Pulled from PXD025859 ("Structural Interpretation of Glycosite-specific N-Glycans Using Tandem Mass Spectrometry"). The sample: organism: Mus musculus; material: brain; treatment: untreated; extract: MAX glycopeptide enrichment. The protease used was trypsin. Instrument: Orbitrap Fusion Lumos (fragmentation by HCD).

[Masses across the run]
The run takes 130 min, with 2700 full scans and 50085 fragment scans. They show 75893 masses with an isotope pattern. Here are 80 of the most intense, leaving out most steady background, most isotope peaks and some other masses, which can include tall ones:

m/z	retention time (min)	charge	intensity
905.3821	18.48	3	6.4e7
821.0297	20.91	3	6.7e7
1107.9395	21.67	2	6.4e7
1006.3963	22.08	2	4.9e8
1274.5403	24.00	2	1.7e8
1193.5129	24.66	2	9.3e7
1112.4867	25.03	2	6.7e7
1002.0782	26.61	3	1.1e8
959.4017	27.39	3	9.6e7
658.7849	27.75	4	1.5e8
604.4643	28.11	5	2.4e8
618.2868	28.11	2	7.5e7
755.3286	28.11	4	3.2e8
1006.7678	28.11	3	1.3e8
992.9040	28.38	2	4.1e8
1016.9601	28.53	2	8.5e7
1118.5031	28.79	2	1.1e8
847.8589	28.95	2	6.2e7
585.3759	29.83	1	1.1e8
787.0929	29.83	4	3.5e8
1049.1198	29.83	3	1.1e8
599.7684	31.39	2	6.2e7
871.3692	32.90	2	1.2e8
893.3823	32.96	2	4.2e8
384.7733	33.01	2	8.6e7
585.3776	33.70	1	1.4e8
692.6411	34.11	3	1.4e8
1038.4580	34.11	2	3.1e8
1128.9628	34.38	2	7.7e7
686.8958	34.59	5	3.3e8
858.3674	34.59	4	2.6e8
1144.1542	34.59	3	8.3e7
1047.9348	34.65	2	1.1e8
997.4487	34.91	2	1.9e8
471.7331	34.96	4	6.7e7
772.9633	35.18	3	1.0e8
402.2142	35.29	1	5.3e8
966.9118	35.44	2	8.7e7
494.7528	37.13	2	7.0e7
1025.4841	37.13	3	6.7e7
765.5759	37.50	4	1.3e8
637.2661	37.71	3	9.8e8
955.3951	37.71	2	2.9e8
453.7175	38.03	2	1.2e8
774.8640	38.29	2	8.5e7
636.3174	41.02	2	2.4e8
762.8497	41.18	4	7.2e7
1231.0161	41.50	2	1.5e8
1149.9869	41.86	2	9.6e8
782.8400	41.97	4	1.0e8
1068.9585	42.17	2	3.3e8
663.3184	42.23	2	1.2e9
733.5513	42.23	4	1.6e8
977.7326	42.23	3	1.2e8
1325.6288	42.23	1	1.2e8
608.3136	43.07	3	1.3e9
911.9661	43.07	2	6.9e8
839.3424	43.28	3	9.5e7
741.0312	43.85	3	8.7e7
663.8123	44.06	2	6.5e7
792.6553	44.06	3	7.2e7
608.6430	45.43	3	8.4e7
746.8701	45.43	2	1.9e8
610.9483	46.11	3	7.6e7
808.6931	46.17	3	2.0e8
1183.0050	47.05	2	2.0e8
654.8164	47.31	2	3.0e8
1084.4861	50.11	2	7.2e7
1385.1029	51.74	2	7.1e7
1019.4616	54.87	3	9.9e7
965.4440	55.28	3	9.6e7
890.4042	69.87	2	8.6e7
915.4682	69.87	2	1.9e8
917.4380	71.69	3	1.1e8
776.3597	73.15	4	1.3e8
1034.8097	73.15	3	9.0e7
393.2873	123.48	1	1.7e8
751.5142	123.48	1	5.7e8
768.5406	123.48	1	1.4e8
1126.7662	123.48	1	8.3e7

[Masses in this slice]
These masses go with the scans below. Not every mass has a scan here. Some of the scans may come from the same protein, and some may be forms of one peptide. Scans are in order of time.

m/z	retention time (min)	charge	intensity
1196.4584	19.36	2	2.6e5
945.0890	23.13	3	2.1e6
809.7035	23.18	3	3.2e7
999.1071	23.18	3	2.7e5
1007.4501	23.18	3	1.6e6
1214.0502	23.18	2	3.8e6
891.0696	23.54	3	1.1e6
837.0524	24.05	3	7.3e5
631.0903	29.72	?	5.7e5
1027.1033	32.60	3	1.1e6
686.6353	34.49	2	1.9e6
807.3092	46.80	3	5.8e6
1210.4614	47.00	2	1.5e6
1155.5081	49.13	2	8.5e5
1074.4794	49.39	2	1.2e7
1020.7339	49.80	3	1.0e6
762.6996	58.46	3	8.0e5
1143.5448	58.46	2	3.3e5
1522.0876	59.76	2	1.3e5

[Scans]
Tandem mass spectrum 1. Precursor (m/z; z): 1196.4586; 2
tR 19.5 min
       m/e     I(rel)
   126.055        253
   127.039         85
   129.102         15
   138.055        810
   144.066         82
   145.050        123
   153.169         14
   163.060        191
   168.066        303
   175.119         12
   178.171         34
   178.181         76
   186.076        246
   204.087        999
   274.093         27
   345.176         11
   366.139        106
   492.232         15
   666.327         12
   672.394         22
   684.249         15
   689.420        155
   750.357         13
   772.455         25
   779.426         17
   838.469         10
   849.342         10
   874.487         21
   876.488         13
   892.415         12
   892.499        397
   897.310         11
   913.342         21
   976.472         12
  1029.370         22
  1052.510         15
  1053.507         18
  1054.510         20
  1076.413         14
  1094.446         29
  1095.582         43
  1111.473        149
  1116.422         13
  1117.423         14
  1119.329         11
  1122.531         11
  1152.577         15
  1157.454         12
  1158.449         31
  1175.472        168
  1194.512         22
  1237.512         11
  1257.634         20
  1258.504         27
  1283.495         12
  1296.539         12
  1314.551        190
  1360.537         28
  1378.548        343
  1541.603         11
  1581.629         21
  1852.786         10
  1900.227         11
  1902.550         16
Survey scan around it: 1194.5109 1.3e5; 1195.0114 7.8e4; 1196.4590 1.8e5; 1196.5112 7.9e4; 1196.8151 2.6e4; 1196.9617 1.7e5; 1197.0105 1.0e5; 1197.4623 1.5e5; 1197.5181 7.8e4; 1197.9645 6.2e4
Fragment annotation: {"204.09": "HexNAc", "138.06": "HexNAc fragment", "1378.55": "Y1+", "168.07": "HexNAc-2H2O", "186.08": "HexNAc-H2O", "1175.47": "Y0+", "366.14": "HexHexNAc", "144.07": "HexNAc fragment", "1029.37": "b8+", "913.34": "y7+", "1581.63": "Y2+", "129.10": "y1-H2O+", "492.23": "y4+", "684.25": "b5+", "1076.41": "y8+", "897.31": "b7-NH3+", "849.34": "y7-CH4SO+"}
Peptide call: VYC[Carbamidomethyl]N[Glycan:HexNAc2Hex5]M[Oxidation]TEDK
Match probability: 0.90
From: Contactin-associated protein-like 2 (Cntnap2, Q9CPW0)

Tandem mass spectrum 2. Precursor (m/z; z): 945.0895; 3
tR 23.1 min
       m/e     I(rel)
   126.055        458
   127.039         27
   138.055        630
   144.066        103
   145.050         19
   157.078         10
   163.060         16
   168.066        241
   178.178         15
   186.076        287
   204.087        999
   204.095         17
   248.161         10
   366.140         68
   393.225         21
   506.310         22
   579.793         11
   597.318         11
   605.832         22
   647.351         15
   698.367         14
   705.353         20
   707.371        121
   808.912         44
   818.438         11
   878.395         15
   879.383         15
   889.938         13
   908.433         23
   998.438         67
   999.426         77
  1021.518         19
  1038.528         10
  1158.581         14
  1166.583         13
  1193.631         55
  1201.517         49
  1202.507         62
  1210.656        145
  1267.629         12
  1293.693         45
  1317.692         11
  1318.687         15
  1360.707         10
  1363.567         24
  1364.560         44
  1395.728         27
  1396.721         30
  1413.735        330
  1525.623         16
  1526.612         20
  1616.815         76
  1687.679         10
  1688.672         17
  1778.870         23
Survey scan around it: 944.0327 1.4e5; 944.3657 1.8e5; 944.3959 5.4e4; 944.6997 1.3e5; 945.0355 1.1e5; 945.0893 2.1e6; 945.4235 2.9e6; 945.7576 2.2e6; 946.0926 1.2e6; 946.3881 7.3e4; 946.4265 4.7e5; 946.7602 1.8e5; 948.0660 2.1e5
Fragment annotation: {"204.09": "HexNAc", "138.06": "HexNAc fragment", "1413.74": "Y1+", "186.08": "HexNAc-H2O", "168.07": "HexNAc-2H2O", "1210.66": "Y0+", "707.37": "Y1++", "144.07": "HexNAc fragment", "1616.82": "Y2+", "366.14": "HexHexNAc", "808.91": "Y2++", "1778.87": "Y3+", "506.31": "b5+", "605.83": "Y0++", "393.23": "b4+", "705.35": "y6+", "889.94": "Y3++", "818.44": "y7+", "248.16": "y2+"}
Peptide call: VGVHIN[Glycan:HexNAc4Hex5]NTQTK
Match probability: 0.90
From: Contactin-associated protein-like 2 (Cntnap2, Q9CPW0)

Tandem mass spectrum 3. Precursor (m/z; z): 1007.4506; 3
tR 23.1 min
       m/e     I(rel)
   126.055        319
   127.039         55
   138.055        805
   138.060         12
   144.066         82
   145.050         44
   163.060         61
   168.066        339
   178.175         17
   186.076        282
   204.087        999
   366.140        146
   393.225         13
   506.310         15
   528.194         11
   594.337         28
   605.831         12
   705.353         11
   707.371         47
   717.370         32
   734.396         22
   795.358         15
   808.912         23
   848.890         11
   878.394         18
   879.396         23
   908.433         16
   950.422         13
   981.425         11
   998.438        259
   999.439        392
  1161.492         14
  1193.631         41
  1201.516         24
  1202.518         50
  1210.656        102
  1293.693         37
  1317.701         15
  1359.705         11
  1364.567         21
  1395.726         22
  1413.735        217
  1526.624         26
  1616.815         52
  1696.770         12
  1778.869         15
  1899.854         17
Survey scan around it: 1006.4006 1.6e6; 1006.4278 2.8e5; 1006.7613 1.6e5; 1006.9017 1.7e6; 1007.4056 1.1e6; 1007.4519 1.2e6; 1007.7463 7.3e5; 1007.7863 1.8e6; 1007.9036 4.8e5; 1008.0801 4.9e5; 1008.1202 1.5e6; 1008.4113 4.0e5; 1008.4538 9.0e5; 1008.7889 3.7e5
Fragment annotation: {"204.09": "HexNAc", "138.06": "HexNAc fragment", "168.07": "HexNAc-2H2O", "186.08": "HexNAc-H2O", "1413.74": "Y1+", "366.14": "HexHexNAc", "1210.66": "Y0+", "144.07": "HexNAc fragment", "1616.82": "Y2+", "707.37": "Y1++", "717.37": "b7-NH3+", "808.91": "Y2++", "734.40": "b7+", "1778.87": "Y3+", "506.31": "b5+", "393.23": "b4+", "605.83": "Y0++", "705.35": "y6+", "528.19": "Hex2HexNAc"}
Peptide call: VGVHINNTQTK plus an N-glycan near 1810 Da; its composition is open
Match probability: 0.90
From: Contactin-associated protein-like 2 (Cntnap2, Q9CPW0)

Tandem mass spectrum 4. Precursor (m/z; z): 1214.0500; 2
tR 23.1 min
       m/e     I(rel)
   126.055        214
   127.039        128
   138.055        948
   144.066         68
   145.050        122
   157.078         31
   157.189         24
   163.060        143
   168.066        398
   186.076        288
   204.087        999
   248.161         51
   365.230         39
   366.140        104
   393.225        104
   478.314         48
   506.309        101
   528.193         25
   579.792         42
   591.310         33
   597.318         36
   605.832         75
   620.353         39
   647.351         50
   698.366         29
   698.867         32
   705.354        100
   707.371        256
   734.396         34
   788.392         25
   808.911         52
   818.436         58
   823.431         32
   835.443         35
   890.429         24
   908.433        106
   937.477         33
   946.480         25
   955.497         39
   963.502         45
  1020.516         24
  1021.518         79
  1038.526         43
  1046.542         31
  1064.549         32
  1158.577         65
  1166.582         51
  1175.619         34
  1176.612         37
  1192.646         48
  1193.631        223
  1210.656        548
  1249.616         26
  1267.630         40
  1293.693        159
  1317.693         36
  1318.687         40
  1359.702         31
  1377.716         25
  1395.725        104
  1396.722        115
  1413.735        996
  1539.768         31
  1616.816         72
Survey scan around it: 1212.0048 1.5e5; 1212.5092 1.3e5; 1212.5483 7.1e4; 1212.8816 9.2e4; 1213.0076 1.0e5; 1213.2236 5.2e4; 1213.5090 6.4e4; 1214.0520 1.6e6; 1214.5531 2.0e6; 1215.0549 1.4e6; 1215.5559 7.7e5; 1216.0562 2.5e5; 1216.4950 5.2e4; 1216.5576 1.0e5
Fragment annotation: {"204.09": "HexNAc", "1413.74": "Y1+", "138.06": "HexNAc fragment", "1210.66": "Y0+", "168.07": "HexNAc-2H2O", "186.08": "HexNAc-H2O", "707.37": "Y1++", "393.23": "b4+", "366.14": "HexHexNAc", "506.31": "b5+", "705.35": "y6+", "605.83": "Y0++", "1616.82": "Y2+", "144.07": "HexNAc fragment", "818.44": "y7+", "808.91": "Y2++", "248.16": "y2+", "478.31": "a5+", "963.50": "b9+", "620.35": "b6+", "365.23": "a4+", "955.50": "y8+", "835.44": "b8+", "734.40": "b7+", "591.31": "y5+", "1064.55": "b10+", "1046.54": "b10-H2O+", "528.19": "Hex2HexNAc", "946.48": "b9-NH3+"}
Peptide call: VGVHIN[Glycan:HexNAc2Hex5]NTQTK
Match probability: 0.90
From: Contactin-associated protein-like 2 (Cntnap2, Q9CPW0)

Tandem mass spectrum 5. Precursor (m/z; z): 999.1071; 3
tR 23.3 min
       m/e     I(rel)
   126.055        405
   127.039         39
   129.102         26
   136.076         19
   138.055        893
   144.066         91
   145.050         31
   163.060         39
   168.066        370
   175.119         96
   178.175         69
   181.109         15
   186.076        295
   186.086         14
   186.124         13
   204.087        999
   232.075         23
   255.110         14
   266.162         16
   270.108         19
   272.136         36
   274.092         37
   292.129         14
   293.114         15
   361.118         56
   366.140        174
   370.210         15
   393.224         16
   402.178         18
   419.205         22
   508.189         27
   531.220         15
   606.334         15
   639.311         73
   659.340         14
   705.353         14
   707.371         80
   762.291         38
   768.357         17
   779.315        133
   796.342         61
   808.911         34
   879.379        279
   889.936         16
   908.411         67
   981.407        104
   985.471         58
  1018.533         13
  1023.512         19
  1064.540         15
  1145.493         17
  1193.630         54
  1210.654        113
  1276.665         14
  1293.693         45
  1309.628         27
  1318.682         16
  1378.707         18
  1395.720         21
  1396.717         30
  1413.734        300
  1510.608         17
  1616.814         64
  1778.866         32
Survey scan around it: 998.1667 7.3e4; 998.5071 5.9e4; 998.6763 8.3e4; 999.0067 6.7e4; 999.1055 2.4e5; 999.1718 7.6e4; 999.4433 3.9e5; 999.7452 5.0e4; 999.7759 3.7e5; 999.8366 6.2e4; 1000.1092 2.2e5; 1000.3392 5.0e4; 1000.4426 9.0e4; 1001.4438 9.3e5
Fragment annotation: {"204.09": "HexNAc", "138.06": "HexNAc fragment", "168.07": "HexNAc-2H2O", "1413.73": "Y1+", "186.08": "HexNAc-H2O", "366.14": "HexHexNAc", "1210.65": "Y0+", "144.07": "HexNAc fragment", "707.37": "Y1++", "1616.81": "Y2+", "808.91": "Y2++", "1778.87": "Y3+", "129.10": "a2+", "393.22": "b4+", "889.94": "Y3++", "1064.54": "b10+", "705.35": "y6+"}
Peptide call: VGVHIN[Glycan:HexNAc4Hex6]NTQTK
Match probability: 0.90
From: Contactin-associated protein-like 2 (Cntnap2, Q9CPW0)

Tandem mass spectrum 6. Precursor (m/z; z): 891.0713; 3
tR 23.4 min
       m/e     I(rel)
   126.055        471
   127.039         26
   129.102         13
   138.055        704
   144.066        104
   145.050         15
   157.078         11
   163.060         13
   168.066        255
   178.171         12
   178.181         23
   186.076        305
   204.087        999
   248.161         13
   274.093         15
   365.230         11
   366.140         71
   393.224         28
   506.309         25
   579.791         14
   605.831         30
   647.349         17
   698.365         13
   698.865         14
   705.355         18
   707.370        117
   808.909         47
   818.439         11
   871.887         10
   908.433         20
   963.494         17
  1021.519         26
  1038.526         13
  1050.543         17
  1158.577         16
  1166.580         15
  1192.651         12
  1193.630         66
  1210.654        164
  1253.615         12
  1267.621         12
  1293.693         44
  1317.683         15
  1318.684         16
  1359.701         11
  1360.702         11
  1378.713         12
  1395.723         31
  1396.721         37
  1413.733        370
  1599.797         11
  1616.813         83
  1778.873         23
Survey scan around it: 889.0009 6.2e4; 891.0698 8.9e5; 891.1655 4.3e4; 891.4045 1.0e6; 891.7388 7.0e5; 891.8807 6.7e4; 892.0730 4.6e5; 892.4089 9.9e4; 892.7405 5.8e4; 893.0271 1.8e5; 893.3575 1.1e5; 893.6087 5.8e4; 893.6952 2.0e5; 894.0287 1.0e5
Fragment annotation: {"204.09": "HexNAc", "138.06": "HexNAc fragment", "1413.73": "Y1+", "186.08": "HexNAc-H2O", "168.07": "HexNAc-2H2O", "1210.65": "Y0+", "707.37": "Y1++", "144.07": "HexNAc fragment", "1616.81": "Y2+", "366.14": "HexHexNAc", "808.91": "Y2++", "605.83": "Y0++", "393.22": "b4+", "506.31": "b5+", "1778.87": "Y3+", "705.36": "y6+", "963.49": "b9+", "248.16": "y2+", "129.10": "a2+", "365.23": "a4+", "818.44": "y7+"}
Peptide call: VGVHIN[Glycan:HexNAc4Hex4]NTQTK
Match probability: 0.90
From: Contactin-associated protein-like 2 (Cntnap2, Q9CPW0)

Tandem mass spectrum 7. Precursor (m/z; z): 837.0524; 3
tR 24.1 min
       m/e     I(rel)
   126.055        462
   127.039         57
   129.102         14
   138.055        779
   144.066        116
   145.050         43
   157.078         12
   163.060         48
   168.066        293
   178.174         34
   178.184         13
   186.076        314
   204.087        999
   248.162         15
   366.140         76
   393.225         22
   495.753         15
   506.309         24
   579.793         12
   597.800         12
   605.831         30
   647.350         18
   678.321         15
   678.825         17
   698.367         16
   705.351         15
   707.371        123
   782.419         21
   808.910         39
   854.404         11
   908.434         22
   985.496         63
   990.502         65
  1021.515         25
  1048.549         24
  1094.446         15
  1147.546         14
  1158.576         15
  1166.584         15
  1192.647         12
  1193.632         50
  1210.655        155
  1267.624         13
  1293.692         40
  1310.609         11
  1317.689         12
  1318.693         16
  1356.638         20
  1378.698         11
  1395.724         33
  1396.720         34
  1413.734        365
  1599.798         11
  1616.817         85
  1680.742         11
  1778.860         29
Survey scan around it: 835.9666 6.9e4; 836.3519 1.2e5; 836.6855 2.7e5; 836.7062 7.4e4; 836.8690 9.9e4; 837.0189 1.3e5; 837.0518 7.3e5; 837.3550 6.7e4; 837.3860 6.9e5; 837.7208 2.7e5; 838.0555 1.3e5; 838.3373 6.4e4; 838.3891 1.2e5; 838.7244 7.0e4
Fragment annotation: {"204.09": "HexNAc", "138.06": "HexNAc fragment", "1413.73": "Y1+", "186.08": "HexNAc-H2O", "168.07": "HexNAc-2H2O", "1210.66": "Y0+", "707.37": "Y1++", "144.07": "HexNAc fragment", "1616.82": "Y2+", "366.14": "HexHexNAc", "808.91": "Y2++", "605.83": "Y0++", "1778.86": "Y3+", "506.31": "b5+", "393.23": "b4+", "705.35": "y6+", "248.16": "y2+", "129.10": "a2+"}
Peptide call: VGVHIN[Glycan:HexNAc4Hex3]NTQTK
Match probability: 0.90
From: Contactin-associated protein-like 2 (Cntnap2, Q9CPW0)

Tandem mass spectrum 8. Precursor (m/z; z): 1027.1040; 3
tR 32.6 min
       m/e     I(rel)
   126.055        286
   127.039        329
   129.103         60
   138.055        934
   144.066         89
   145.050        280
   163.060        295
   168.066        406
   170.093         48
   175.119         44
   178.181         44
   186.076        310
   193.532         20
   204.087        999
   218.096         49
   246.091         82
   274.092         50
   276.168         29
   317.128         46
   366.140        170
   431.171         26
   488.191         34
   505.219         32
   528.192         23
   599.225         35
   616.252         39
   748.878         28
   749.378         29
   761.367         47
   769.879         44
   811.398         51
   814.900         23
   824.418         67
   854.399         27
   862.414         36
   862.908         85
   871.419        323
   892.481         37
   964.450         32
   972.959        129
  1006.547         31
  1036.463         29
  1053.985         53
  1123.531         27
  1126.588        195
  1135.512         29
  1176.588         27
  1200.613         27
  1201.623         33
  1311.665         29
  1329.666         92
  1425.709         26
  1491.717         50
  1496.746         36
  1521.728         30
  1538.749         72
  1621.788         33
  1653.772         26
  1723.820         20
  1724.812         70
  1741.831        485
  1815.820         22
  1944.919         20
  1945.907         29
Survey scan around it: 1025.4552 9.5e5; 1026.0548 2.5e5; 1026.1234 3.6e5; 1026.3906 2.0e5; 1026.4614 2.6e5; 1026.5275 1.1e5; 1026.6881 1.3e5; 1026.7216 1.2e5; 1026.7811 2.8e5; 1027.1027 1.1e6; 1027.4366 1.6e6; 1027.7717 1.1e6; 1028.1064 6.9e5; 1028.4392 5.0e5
Fragment annotation: {"204.09": "HexNAc", "138.06": "HexNAc fragment", "1741.83": "Y1+", "168.07": "HexNAc-2H2O", "871.42": "Y1++", "186.08": "HexNAc-H2O", "366.14": "HexHexNAc", "972.96": "Y2++", "144.07": "HexNAc fragment", "246.09": "b2+", "1538.75": "Y0+", "1053.99": "Y3++", "218.10": "a2+", "317.13": "b3+", "175.12": "y1+", "769.88": "Y0++", "616.25": "b6+", "599.23": "b6-NH3+", "488.19": "b5+", "1036.46": "b10+", "276.17": "y2+", "1945.91": "Y2+ 13C", "431.17": "b4+", "528.19": "Hex2HexNAc", "1944.92": "Y2+"}
Peptide call: NMANGQPHSVN[Glycan:HexNAc2Hex7]ITR
Match probability: 0.90
From: Contactin-associated protein-like 2 (Cntnap2, Q9CPW0)

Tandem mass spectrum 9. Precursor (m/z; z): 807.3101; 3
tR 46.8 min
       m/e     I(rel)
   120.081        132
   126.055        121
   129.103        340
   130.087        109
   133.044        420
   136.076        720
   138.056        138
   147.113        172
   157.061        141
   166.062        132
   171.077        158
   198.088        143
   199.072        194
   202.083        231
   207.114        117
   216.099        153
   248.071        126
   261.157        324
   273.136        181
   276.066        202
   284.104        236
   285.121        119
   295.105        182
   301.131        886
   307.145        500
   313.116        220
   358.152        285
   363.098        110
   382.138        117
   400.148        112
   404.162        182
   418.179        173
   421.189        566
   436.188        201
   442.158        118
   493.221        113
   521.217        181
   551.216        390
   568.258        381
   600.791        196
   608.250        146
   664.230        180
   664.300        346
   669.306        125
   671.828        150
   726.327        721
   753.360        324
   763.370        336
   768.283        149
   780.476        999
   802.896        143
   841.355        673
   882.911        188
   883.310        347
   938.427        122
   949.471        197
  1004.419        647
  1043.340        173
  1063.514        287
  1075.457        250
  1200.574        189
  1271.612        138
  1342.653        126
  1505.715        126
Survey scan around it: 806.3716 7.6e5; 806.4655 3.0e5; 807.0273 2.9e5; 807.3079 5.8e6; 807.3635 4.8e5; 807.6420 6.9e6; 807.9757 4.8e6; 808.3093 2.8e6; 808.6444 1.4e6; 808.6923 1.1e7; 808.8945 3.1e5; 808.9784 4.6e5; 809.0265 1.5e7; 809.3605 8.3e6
Fragment annotation: {"301.13": "b2+", "726.33": "y6+", "136.08": "Imm-Y", "841.36": "y7+", "1004.42": "y8+", "421.19": "y3+", "133.04": "Imm-C(cam)", "568.26": "y4+", "883.31": "b7+", "129.10": "y1-H2O+", "261.16": "y2+", "358.15": "b3+", "1075.46": "y9+", "202.08": "internal-SN", "276.07": "internal-C[Carbamidomethyl]D", "404.16": "y3-NH3+", "273.14": "a2+", "521.22": "b4+", "664.23": "b11-H2O++", "1043.34": "b8+", "147.11": "y1+", "216.10": "internal-NT", "768.28": "b6+", "608.25": "b5+", "198.09": "internal-NT-H2O", "120.08": "Imm-F", "248.07": "internal-SC[Carbamidomethyl]", "669.31": "y5+", "442.16": "b7++", "493.22": "a4+", "363.10": "internal-SC[Carbamidomethyl]D", "130.09": "y1-NH3+"}
Peptide call: YHGYSC[Carbamidomethyl]DC[Carbamidomethyl]SNTAYDGTFC[Carbamidomethyl]NK
Match probability: 0.99
From: Contactin-associated protein-like 2 (Cntnap2, Q9CPW0)

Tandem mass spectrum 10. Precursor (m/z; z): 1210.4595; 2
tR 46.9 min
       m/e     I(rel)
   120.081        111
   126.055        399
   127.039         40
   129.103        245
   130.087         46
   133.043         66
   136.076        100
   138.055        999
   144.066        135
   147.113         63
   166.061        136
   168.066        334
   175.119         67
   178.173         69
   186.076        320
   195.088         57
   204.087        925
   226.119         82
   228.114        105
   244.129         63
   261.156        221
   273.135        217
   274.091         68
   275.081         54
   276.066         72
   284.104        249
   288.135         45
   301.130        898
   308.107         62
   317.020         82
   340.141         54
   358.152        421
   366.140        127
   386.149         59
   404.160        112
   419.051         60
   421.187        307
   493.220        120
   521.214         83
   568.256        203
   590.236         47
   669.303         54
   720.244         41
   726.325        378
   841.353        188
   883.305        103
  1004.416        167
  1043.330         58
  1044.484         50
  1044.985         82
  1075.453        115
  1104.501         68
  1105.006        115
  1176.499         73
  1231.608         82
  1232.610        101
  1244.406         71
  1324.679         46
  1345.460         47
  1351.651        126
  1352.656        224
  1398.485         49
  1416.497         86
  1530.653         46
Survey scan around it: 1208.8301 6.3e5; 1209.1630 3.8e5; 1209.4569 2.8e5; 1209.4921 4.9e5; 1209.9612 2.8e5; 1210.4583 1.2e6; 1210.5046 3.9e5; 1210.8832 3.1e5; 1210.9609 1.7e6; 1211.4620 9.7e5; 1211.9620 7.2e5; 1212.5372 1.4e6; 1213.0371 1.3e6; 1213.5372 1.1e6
The same neutral mass as scan 9, at another charge and at about the same time. Shared peaks include that scan's y2+, y3+, y4+, y5+, y6+, y7+, y8+ and y9+.
Fragment annotation: {"301.13": "b2+", "358.15": "b3+", "726.33": "y6+", "421.19": "y3+", "129.10": "y1-H2O+", "261.16": "y2+", "273.14": "a2+", "568.26": "y4+", "841.35": "y7+", "1004.42": "y8+", "493.22": "a4+", "1075.45": "y9+", "404.16": "y3-NH3+", "120.08": "Imm-F", "883.31": "b7+", "136.08": "Imm-Y", "1416.50": "b12+", "521.21": "b4+", "1176.50": "y10+", "276.07": "internal-C[Carbamidomethyl]D", "1244.41": "b10+", "133.04": "Imm-C(cam)", "244.13": "y2-NH3+", "147.11": "y1+", "308.11": "internal-FC[Carbamidomethyl]", "1043.33": "b8+", "195.09": "internal-HG", "340.14": "b3-H2O+", "275.08": "internal-C[Carbamidomethyl]N", "669.30": "y5+", "1398.49": "b12-H2O+", "590.24": "b5-H2O+", "1345.46": "b11+", "130.09": "y1-NH3+"}
Peptide call: YHGYSC[Carbamidomethyl]DC[Carbamidomethyl]SNTAYDGTFC[Carbamidomethyl]NK
Match probability: 0.99
From: Contactin-associated protein-like 2 (Cntnap2, Q9CPW0)

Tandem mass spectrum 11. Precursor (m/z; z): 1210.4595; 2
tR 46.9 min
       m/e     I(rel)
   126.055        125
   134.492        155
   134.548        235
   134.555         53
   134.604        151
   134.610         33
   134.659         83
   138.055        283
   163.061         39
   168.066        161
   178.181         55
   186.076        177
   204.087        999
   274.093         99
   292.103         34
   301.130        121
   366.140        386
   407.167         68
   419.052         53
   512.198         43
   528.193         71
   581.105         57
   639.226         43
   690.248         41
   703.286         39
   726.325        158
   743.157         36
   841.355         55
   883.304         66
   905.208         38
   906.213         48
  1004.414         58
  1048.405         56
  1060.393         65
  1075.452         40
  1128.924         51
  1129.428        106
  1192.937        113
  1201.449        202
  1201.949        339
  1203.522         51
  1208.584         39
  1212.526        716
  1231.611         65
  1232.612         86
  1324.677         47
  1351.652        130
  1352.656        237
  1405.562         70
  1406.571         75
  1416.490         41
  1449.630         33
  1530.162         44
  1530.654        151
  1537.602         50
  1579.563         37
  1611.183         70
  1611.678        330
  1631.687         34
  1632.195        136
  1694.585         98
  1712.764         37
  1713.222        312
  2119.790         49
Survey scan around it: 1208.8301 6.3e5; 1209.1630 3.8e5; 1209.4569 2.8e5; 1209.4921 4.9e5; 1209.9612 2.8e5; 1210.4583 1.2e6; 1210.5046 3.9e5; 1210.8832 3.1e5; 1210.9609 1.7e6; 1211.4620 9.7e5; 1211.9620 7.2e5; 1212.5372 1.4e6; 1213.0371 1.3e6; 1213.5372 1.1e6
The same precursor as scan 10 and at about the same time. Recurring here: scan 10's b2+, b7+, b12+, y6+, y7+, y8+ and y9+.
Fragment annotation: {"1201.95": "parent-NH3++", "1201.45": "parent-H2O++", "726.33": "y6+", "301.13": "b2+", "1129.43": "y19++ 13C", "1694.59": "b14+", "883.30": "b7+", "1060.39": "y18++", "1004.41": "y8+", "841.36": "y7+", "1128.92": "y19++", "1537.60": "y13+", "2119.79": "y18+", "1416.49": "b12+", "1075.45": "y9+", "1579.56": "b13+"}
Peptide call: YHGYSC[Carbamidomethyl]DC[Carbamidomethyl]SNTAYDGTFC[Carbamidomethyl]NK
Match probability: 0.90
From: Contactin-associated protein-like 2 (Cntnap2, Q9CPW0)

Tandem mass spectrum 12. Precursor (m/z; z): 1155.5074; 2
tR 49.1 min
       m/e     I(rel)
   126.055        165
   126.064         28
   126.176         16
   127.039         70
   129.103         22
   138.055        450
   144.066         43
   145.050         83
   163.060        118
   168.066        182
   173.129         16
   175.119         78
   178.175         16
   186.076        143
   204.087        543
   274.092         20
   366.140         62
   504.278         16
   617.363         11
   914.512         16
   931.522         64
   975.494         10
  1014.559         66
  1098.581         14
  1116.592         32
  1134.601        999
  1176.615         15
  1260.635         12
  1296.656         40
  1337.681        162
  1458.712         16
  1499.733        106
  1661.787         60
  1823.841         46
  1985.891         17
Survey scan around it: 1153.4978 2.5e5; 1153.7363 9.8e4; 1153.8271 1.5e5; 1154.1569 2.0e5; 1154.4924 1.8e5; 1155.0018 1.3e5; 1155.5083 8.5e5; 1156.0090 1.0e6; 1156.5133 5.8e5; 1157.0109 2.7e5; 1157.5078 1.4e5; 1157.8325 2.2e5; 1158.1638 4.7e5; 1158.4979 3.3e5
Fragment annotation: {"1134.60": "Y1+", "204.09": "HexNAc", "138.06": "HexNAc fragment", "168.07": "HexNAc-2H2O", "1337.68": "Y2+", "186.08": "HexNAc-H2O", "1499.73": "Y3+", "175.12": "y1+", "931.52": "Y0+", "366.14": "HexHexNAc", "1661.79": "Y4+", "1823.84": "Y5+", "144.07": "HexNAc fragment", "173.13": "a2+", "504.28": "y4+", "617.36": "y5+"}
Peptide call: SIN[Glycan:HexNAc2Hex6]LTLDR
Match probability: 0.90
From: Contactin-associated protein-like 2 (Cntnap2, Q9CPW0)

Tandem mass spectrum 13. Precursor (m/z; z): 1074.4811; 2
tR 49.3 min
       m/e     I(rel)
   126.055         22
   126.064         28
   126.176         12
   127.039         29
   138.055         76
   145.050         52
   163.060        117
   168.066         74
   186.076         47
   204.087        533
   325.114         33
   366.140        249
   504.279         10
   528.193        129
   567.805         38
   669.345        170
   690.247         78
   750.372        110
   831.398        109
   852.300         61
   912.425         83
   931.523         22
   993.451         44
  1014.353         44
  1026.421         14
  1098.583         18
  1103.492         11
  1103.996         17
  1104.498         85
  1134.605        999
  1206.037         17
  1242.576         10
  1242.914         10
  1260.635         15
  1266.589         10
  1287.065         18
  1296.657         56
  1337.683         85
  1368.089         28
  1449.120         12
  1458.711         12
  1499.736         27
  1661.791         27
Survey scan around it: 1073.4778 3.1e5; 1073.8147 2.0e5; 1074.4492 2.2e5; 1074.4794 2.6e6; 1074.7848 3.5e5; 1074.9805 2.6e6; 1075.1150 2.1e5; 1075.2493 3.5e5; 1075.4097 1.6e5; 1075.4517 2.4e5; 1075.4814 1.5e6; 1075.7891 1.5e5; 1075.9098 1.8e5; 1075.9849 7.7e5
Fragment annotation: none made
Peptide call: unassigned

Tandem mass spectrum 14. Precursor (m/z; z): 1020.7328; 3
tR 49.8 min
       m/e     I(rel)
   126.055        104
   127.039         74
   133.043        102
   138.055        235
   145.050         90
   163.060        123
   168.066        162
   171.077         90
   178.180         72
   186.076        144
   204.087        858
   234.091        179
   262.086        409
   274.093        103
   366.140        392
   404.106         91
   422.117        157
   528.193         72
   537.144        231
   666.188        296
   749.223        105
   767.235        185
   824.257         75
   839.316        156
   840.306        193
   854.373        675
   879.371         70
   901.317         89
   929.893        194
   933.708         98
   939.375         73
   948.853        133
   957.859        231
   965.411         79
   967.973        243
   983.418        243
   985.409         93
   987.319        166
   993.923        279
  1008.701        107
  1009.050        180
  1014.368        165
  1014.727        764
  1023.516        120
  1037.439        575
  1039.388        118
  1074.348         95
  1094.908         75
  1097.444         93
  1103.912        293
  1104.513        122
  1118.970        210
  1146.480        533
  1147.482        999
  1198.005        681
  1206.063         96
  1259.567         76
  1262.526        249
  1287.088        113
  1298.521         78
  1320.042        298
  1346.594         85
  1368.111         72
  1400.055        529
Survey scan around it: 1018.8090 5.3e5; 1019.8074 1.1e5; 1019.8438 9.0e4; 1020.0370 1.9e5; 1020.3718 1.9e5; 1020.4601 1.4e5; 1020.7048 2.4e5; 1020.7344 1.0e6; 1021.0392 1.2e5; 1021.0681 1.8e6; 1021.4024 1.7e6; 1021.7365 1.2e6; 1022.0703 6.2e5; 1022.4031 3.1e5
Fragment annotation: {"1147.48": "y20++", "1014.73": "parent-H2O+++", "1198.01": "y21++", "854.37": "y7+", "1037.44": "y18++", "1146.48": "y9+", "1400.06": "y24++", "262.09": "b2+", "1320.04": "y23++", "666.19": "b5+", "1103.91": "b19++", "993.92": "y17++", "1262.53": "y22++", "983.42": "y8+", "957.86": "b17++", "537.14": "b4+", "1118.97": "y19++", "929.89": "y15++", "767.24": "b6+", "234.09": "a2+", "987.32": "b8+", "422.12": "b3+", "948.85": "b17-H2O++", "1039.39": "b18++", "749.22": "b6-H2O+", "133.04": "a1+", "933.71": "y24+++", "1074.35": "b9+", "985.41": "y17-NH3++", "404.11": "b3-H2O+", "901.32": "b16++", "1346.59": "y11+", "965.41": "y16++", "1259.57": "y10+", "1094.91": "b19-H2O++", "824.26": "b7+", "879.37": "y14++"}
Peptide call: C[Carbamidomethyl]TC[Carbamidomethyl]DETGYSGATC[Carbamidomethyl]HNSIYEPSC[Carbamidomethyl]EAYK
Match probability: 0.99
From: Contactin-associated protein-like 2 (Cntnap2, Q9CPW0)

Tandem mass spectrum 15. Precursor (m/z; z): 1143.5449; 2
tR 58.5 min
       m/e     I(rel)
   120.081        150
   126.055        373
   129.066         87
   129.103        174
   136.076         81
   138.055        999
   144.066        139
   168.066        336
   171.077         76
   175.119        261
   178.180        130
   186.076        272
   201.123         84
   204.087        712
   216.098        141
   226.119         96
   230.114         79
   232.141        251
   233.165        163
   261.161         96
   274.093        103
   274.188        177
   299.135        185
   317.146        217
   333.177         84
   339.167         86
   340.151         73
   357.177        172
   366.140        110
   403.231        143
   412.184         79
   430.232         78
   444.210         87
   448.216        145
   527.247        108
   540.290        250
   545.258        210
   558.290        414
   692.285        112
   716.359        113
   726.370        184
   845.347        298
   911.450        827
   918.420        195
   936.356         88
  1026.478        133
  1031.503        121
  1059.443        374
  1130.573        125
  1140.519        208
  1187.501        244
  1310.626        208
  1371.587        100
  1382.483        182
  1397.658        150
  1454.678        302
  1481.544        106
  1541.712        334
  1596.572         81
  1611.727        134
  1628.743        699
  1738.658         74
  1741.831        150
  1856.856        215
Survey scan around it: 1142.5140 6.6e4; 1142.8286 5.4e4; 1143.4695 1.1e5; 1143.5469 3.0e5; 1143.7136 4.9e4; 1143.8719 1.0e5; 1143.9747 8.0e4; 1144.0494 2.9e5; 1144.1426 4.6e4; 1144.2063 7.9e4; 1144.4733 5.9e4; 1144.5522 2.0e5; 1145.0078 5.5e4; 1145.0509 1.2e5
Fragment annotation: {"911.45": "y7+", "1628.74": "y15+", "1541.71": "y14+", "1454.68": "y13+", "175.12": "y1+", "540.29": "y4+", "317.15": "b3+", "1856.86": "y17+", "545.26": "b5+", "1140.52": "y9+", "1310.63": "y11+", "299.14": "b3-H2O+", "726.37": "y5+", "274.19": "y2+", "357.18": "internal-QID", "1741.83": "y16+", "1397.66": "y12+", "403.23": "y3+", "1611.73": "y15-NH3+", "1026.48": "y8+", "527.25": "b5-H2O+", "444.21": "internal-SQID", "430.23": "b4+", "171.08": "b2-H2O+"}
Peptide call: TSQIDISSGSGLNDGQWHEVR
Match probability: 0.99
From: Contactin-associated protein-like 2 (Cntnap2, Q9CPW0)

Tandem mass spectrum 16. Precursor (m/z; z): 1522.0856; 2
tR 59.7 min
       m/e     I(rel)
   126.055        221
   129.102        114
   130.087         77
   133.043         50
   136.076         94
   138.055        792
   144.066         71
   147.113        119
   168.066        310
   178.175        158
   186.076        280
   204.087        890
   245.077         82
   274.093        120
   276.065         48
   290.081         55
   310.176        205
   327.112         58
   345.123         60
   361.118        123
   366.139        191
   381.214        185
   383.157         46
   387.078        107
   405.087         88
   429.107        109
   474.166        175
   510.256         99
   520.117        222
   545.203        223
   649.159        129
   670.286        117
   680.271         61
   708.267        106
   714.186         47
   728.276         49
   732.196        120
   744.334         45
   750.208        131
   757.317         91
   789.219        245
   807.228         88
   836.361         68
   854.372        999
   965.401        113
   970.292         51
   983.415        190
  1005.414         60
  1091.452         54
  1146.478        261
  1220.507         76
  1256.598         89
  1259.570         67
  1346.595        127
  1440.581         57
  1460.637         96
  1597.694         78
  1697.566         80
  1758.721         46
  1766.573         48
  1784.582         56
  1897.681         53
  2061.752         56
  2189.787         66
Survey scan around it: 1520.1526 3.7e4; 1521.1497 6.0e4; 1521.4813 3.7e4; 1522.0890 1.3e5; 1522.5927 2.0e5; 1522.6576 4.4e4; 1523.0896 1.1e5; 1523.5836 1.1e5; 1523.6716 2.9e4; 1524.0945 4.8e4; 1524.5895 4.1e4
Compared with scan 14, the neutral mass is about 17.02 Da lighter. Recurring here: scan 14's y7+, y8+, y9+, y10+, y11+ and y16++. Shifted by that mass: that scan's b3+ to 405.09, b4+ to 520.12, b5+ to 649.16, b6+ to 750.21, b7+ to 807.23.
Fragment annotation: {"854.37": "y7+", "1146.48": "y9+", "789.22": "b7-H2O+", "545.20": "internal-PSC[Carbamidomethyl]EA", "520.12": "b4+", "310.18": "y2+", "983.42": "y8+", "381.21": "y3+", "474.17": "internal-EPSC[Carbamidomethyl]", "750.21": "b6+", "649.16": "b5+", "1346.60": "y11+", "361.12": "internal-C[Carbamidomethyl]EA", "732.20": "b6-H2O+", "147.11": "y1+", "670.29": "y5+", "129.10": "y1-H2O+", "965.40": "y16++", "387.08": "b3-H2O+", "708.27": "internal-PSC[Carbamidomethyl]EAY", "510.26": "y4+", "1460.64": "y12+", "136.08": "Imm-Y", "757.32": "y6+", "807.23": "b7+", "405.09": "b3+", "245.08": "internal-DE", "1697.57": "b15+", "1597.69": "y13+", "130.09": "y1-NH3+", "836.36": "y7-H2O+", "1259.57": "y10+", "2189.79": "b19+", "345.12": "internal-PSC[Carbamidomethyl]", "327.11": "internal-PSC[Carbamidomethyl]-H2O", "1784.58": "b16+", "290.08": "internal-C[Carbamidomethyl]E", "1897.68": "b17+", "970.29": "b8+", "133.04": "Imm-C(cam)", "276.07": "internal-C[Carbamidomethyl]D", "1766.57": "b16-H2O+"}
Peptide call: C[Pyro-carbamidomethyl]TC[Carbamidomethyl]DETGYSGATC[Carbamidomethyl]HNSIYEPSC[Carbamidomethyl]EAYK
Match probability: 0.75
From: Contactin-associated protein-like 2 (Cntnap2, Q9CPW0), if the peptide is right

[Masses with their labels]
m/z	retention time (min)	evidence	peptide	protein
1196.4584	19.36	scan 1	VYC[Carbamidomethyl]N[Glycan:HexNAc2Hex5]M[Oxidation]TEDK	Cntnap2
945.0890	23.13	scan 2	VGVHIN[Glycan:HexNAc4Hex5]NTQTK	Cntnap2
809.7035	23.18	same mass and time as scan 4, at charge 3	VGVHIN[Glycan:HexNAc2Hex5]NTQTK	Cntnap2
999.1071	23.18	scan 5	VGVHIN[Glycan:HexNAc4Hex6]NTQTK	Cntnap2
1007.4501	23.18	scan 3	VGVHINNTQTK carrying about 1810 Da of N-glycan of unsettled composition	Cntnap2
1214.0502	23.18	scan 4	VGVHIN[Glycan:HexNAc2Hex5]NTQTK	Cntnap2
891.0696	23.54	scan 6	VGVHIN[Glycan:HexNAc4Hex4]NTQTK	Cntnap2
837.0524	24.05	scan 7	VGVHIN[Glycan:HexNAc4Hex3]NTQTK	Cntnap2
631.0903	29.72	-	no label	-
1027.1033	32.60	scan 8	NMANGQPHSVN[Glycan:HexNAc2Hex7]ITR	Cntnap2
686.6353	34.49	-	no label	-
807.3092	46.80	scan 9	YHGYSC[Carbamidomethyl]DC[Carbamidomethyl]SNTAYDGTFC[Carbamidomethyl]NK	Cntnap2
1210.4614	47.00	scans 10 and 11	YHGYSC[Carbamidomethyl]DC[Carbamidomethyl]SNTAYDGTFC[Carbamidomethyl]NK	Cntnap2
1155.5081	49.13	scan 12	SIN[Glycan:HexNAc2Hex6]LTLDR	Cntnap2
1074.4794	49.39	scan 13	no label	-
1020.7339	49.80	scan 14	C[Carbamidomethyl]TC[Carbamidomethyl]DETGYSGATC[Carbamidomethyl]HNSIYEPSC[Carbamidomethyl]EAYK	Cntnap2
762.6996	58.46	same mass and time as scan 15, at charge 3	TSQIDISSGSGLNDGQWHEVR	Cntnap2
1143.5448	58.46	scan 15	TSQIDISSGSGLNDGQWHEVR	Cntnap2
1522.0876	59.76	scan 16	C[Pyro-carbamidomethyl]TC[Carbamidomethyl]DETGYSGATC[Carbamidomethyl]HNSIYEPSC[Carbamidomethyl]EAYK (uncertain)	Cntnap2, if the peptide is right

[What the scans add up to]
- Scans 1, 2, 3, 4, 5, 6, 7, 8, 9, 10, 11, 12, 14 and 15: 7 peptides of Contactin-associated protein-like 2 (Cntnap2, Q9CPW0). These scans cover residues 287-294, 431-462, 578-603, 627-635, 984-1003 and 1107-1120 of its 1332 residues. Scan 16 may belong here too.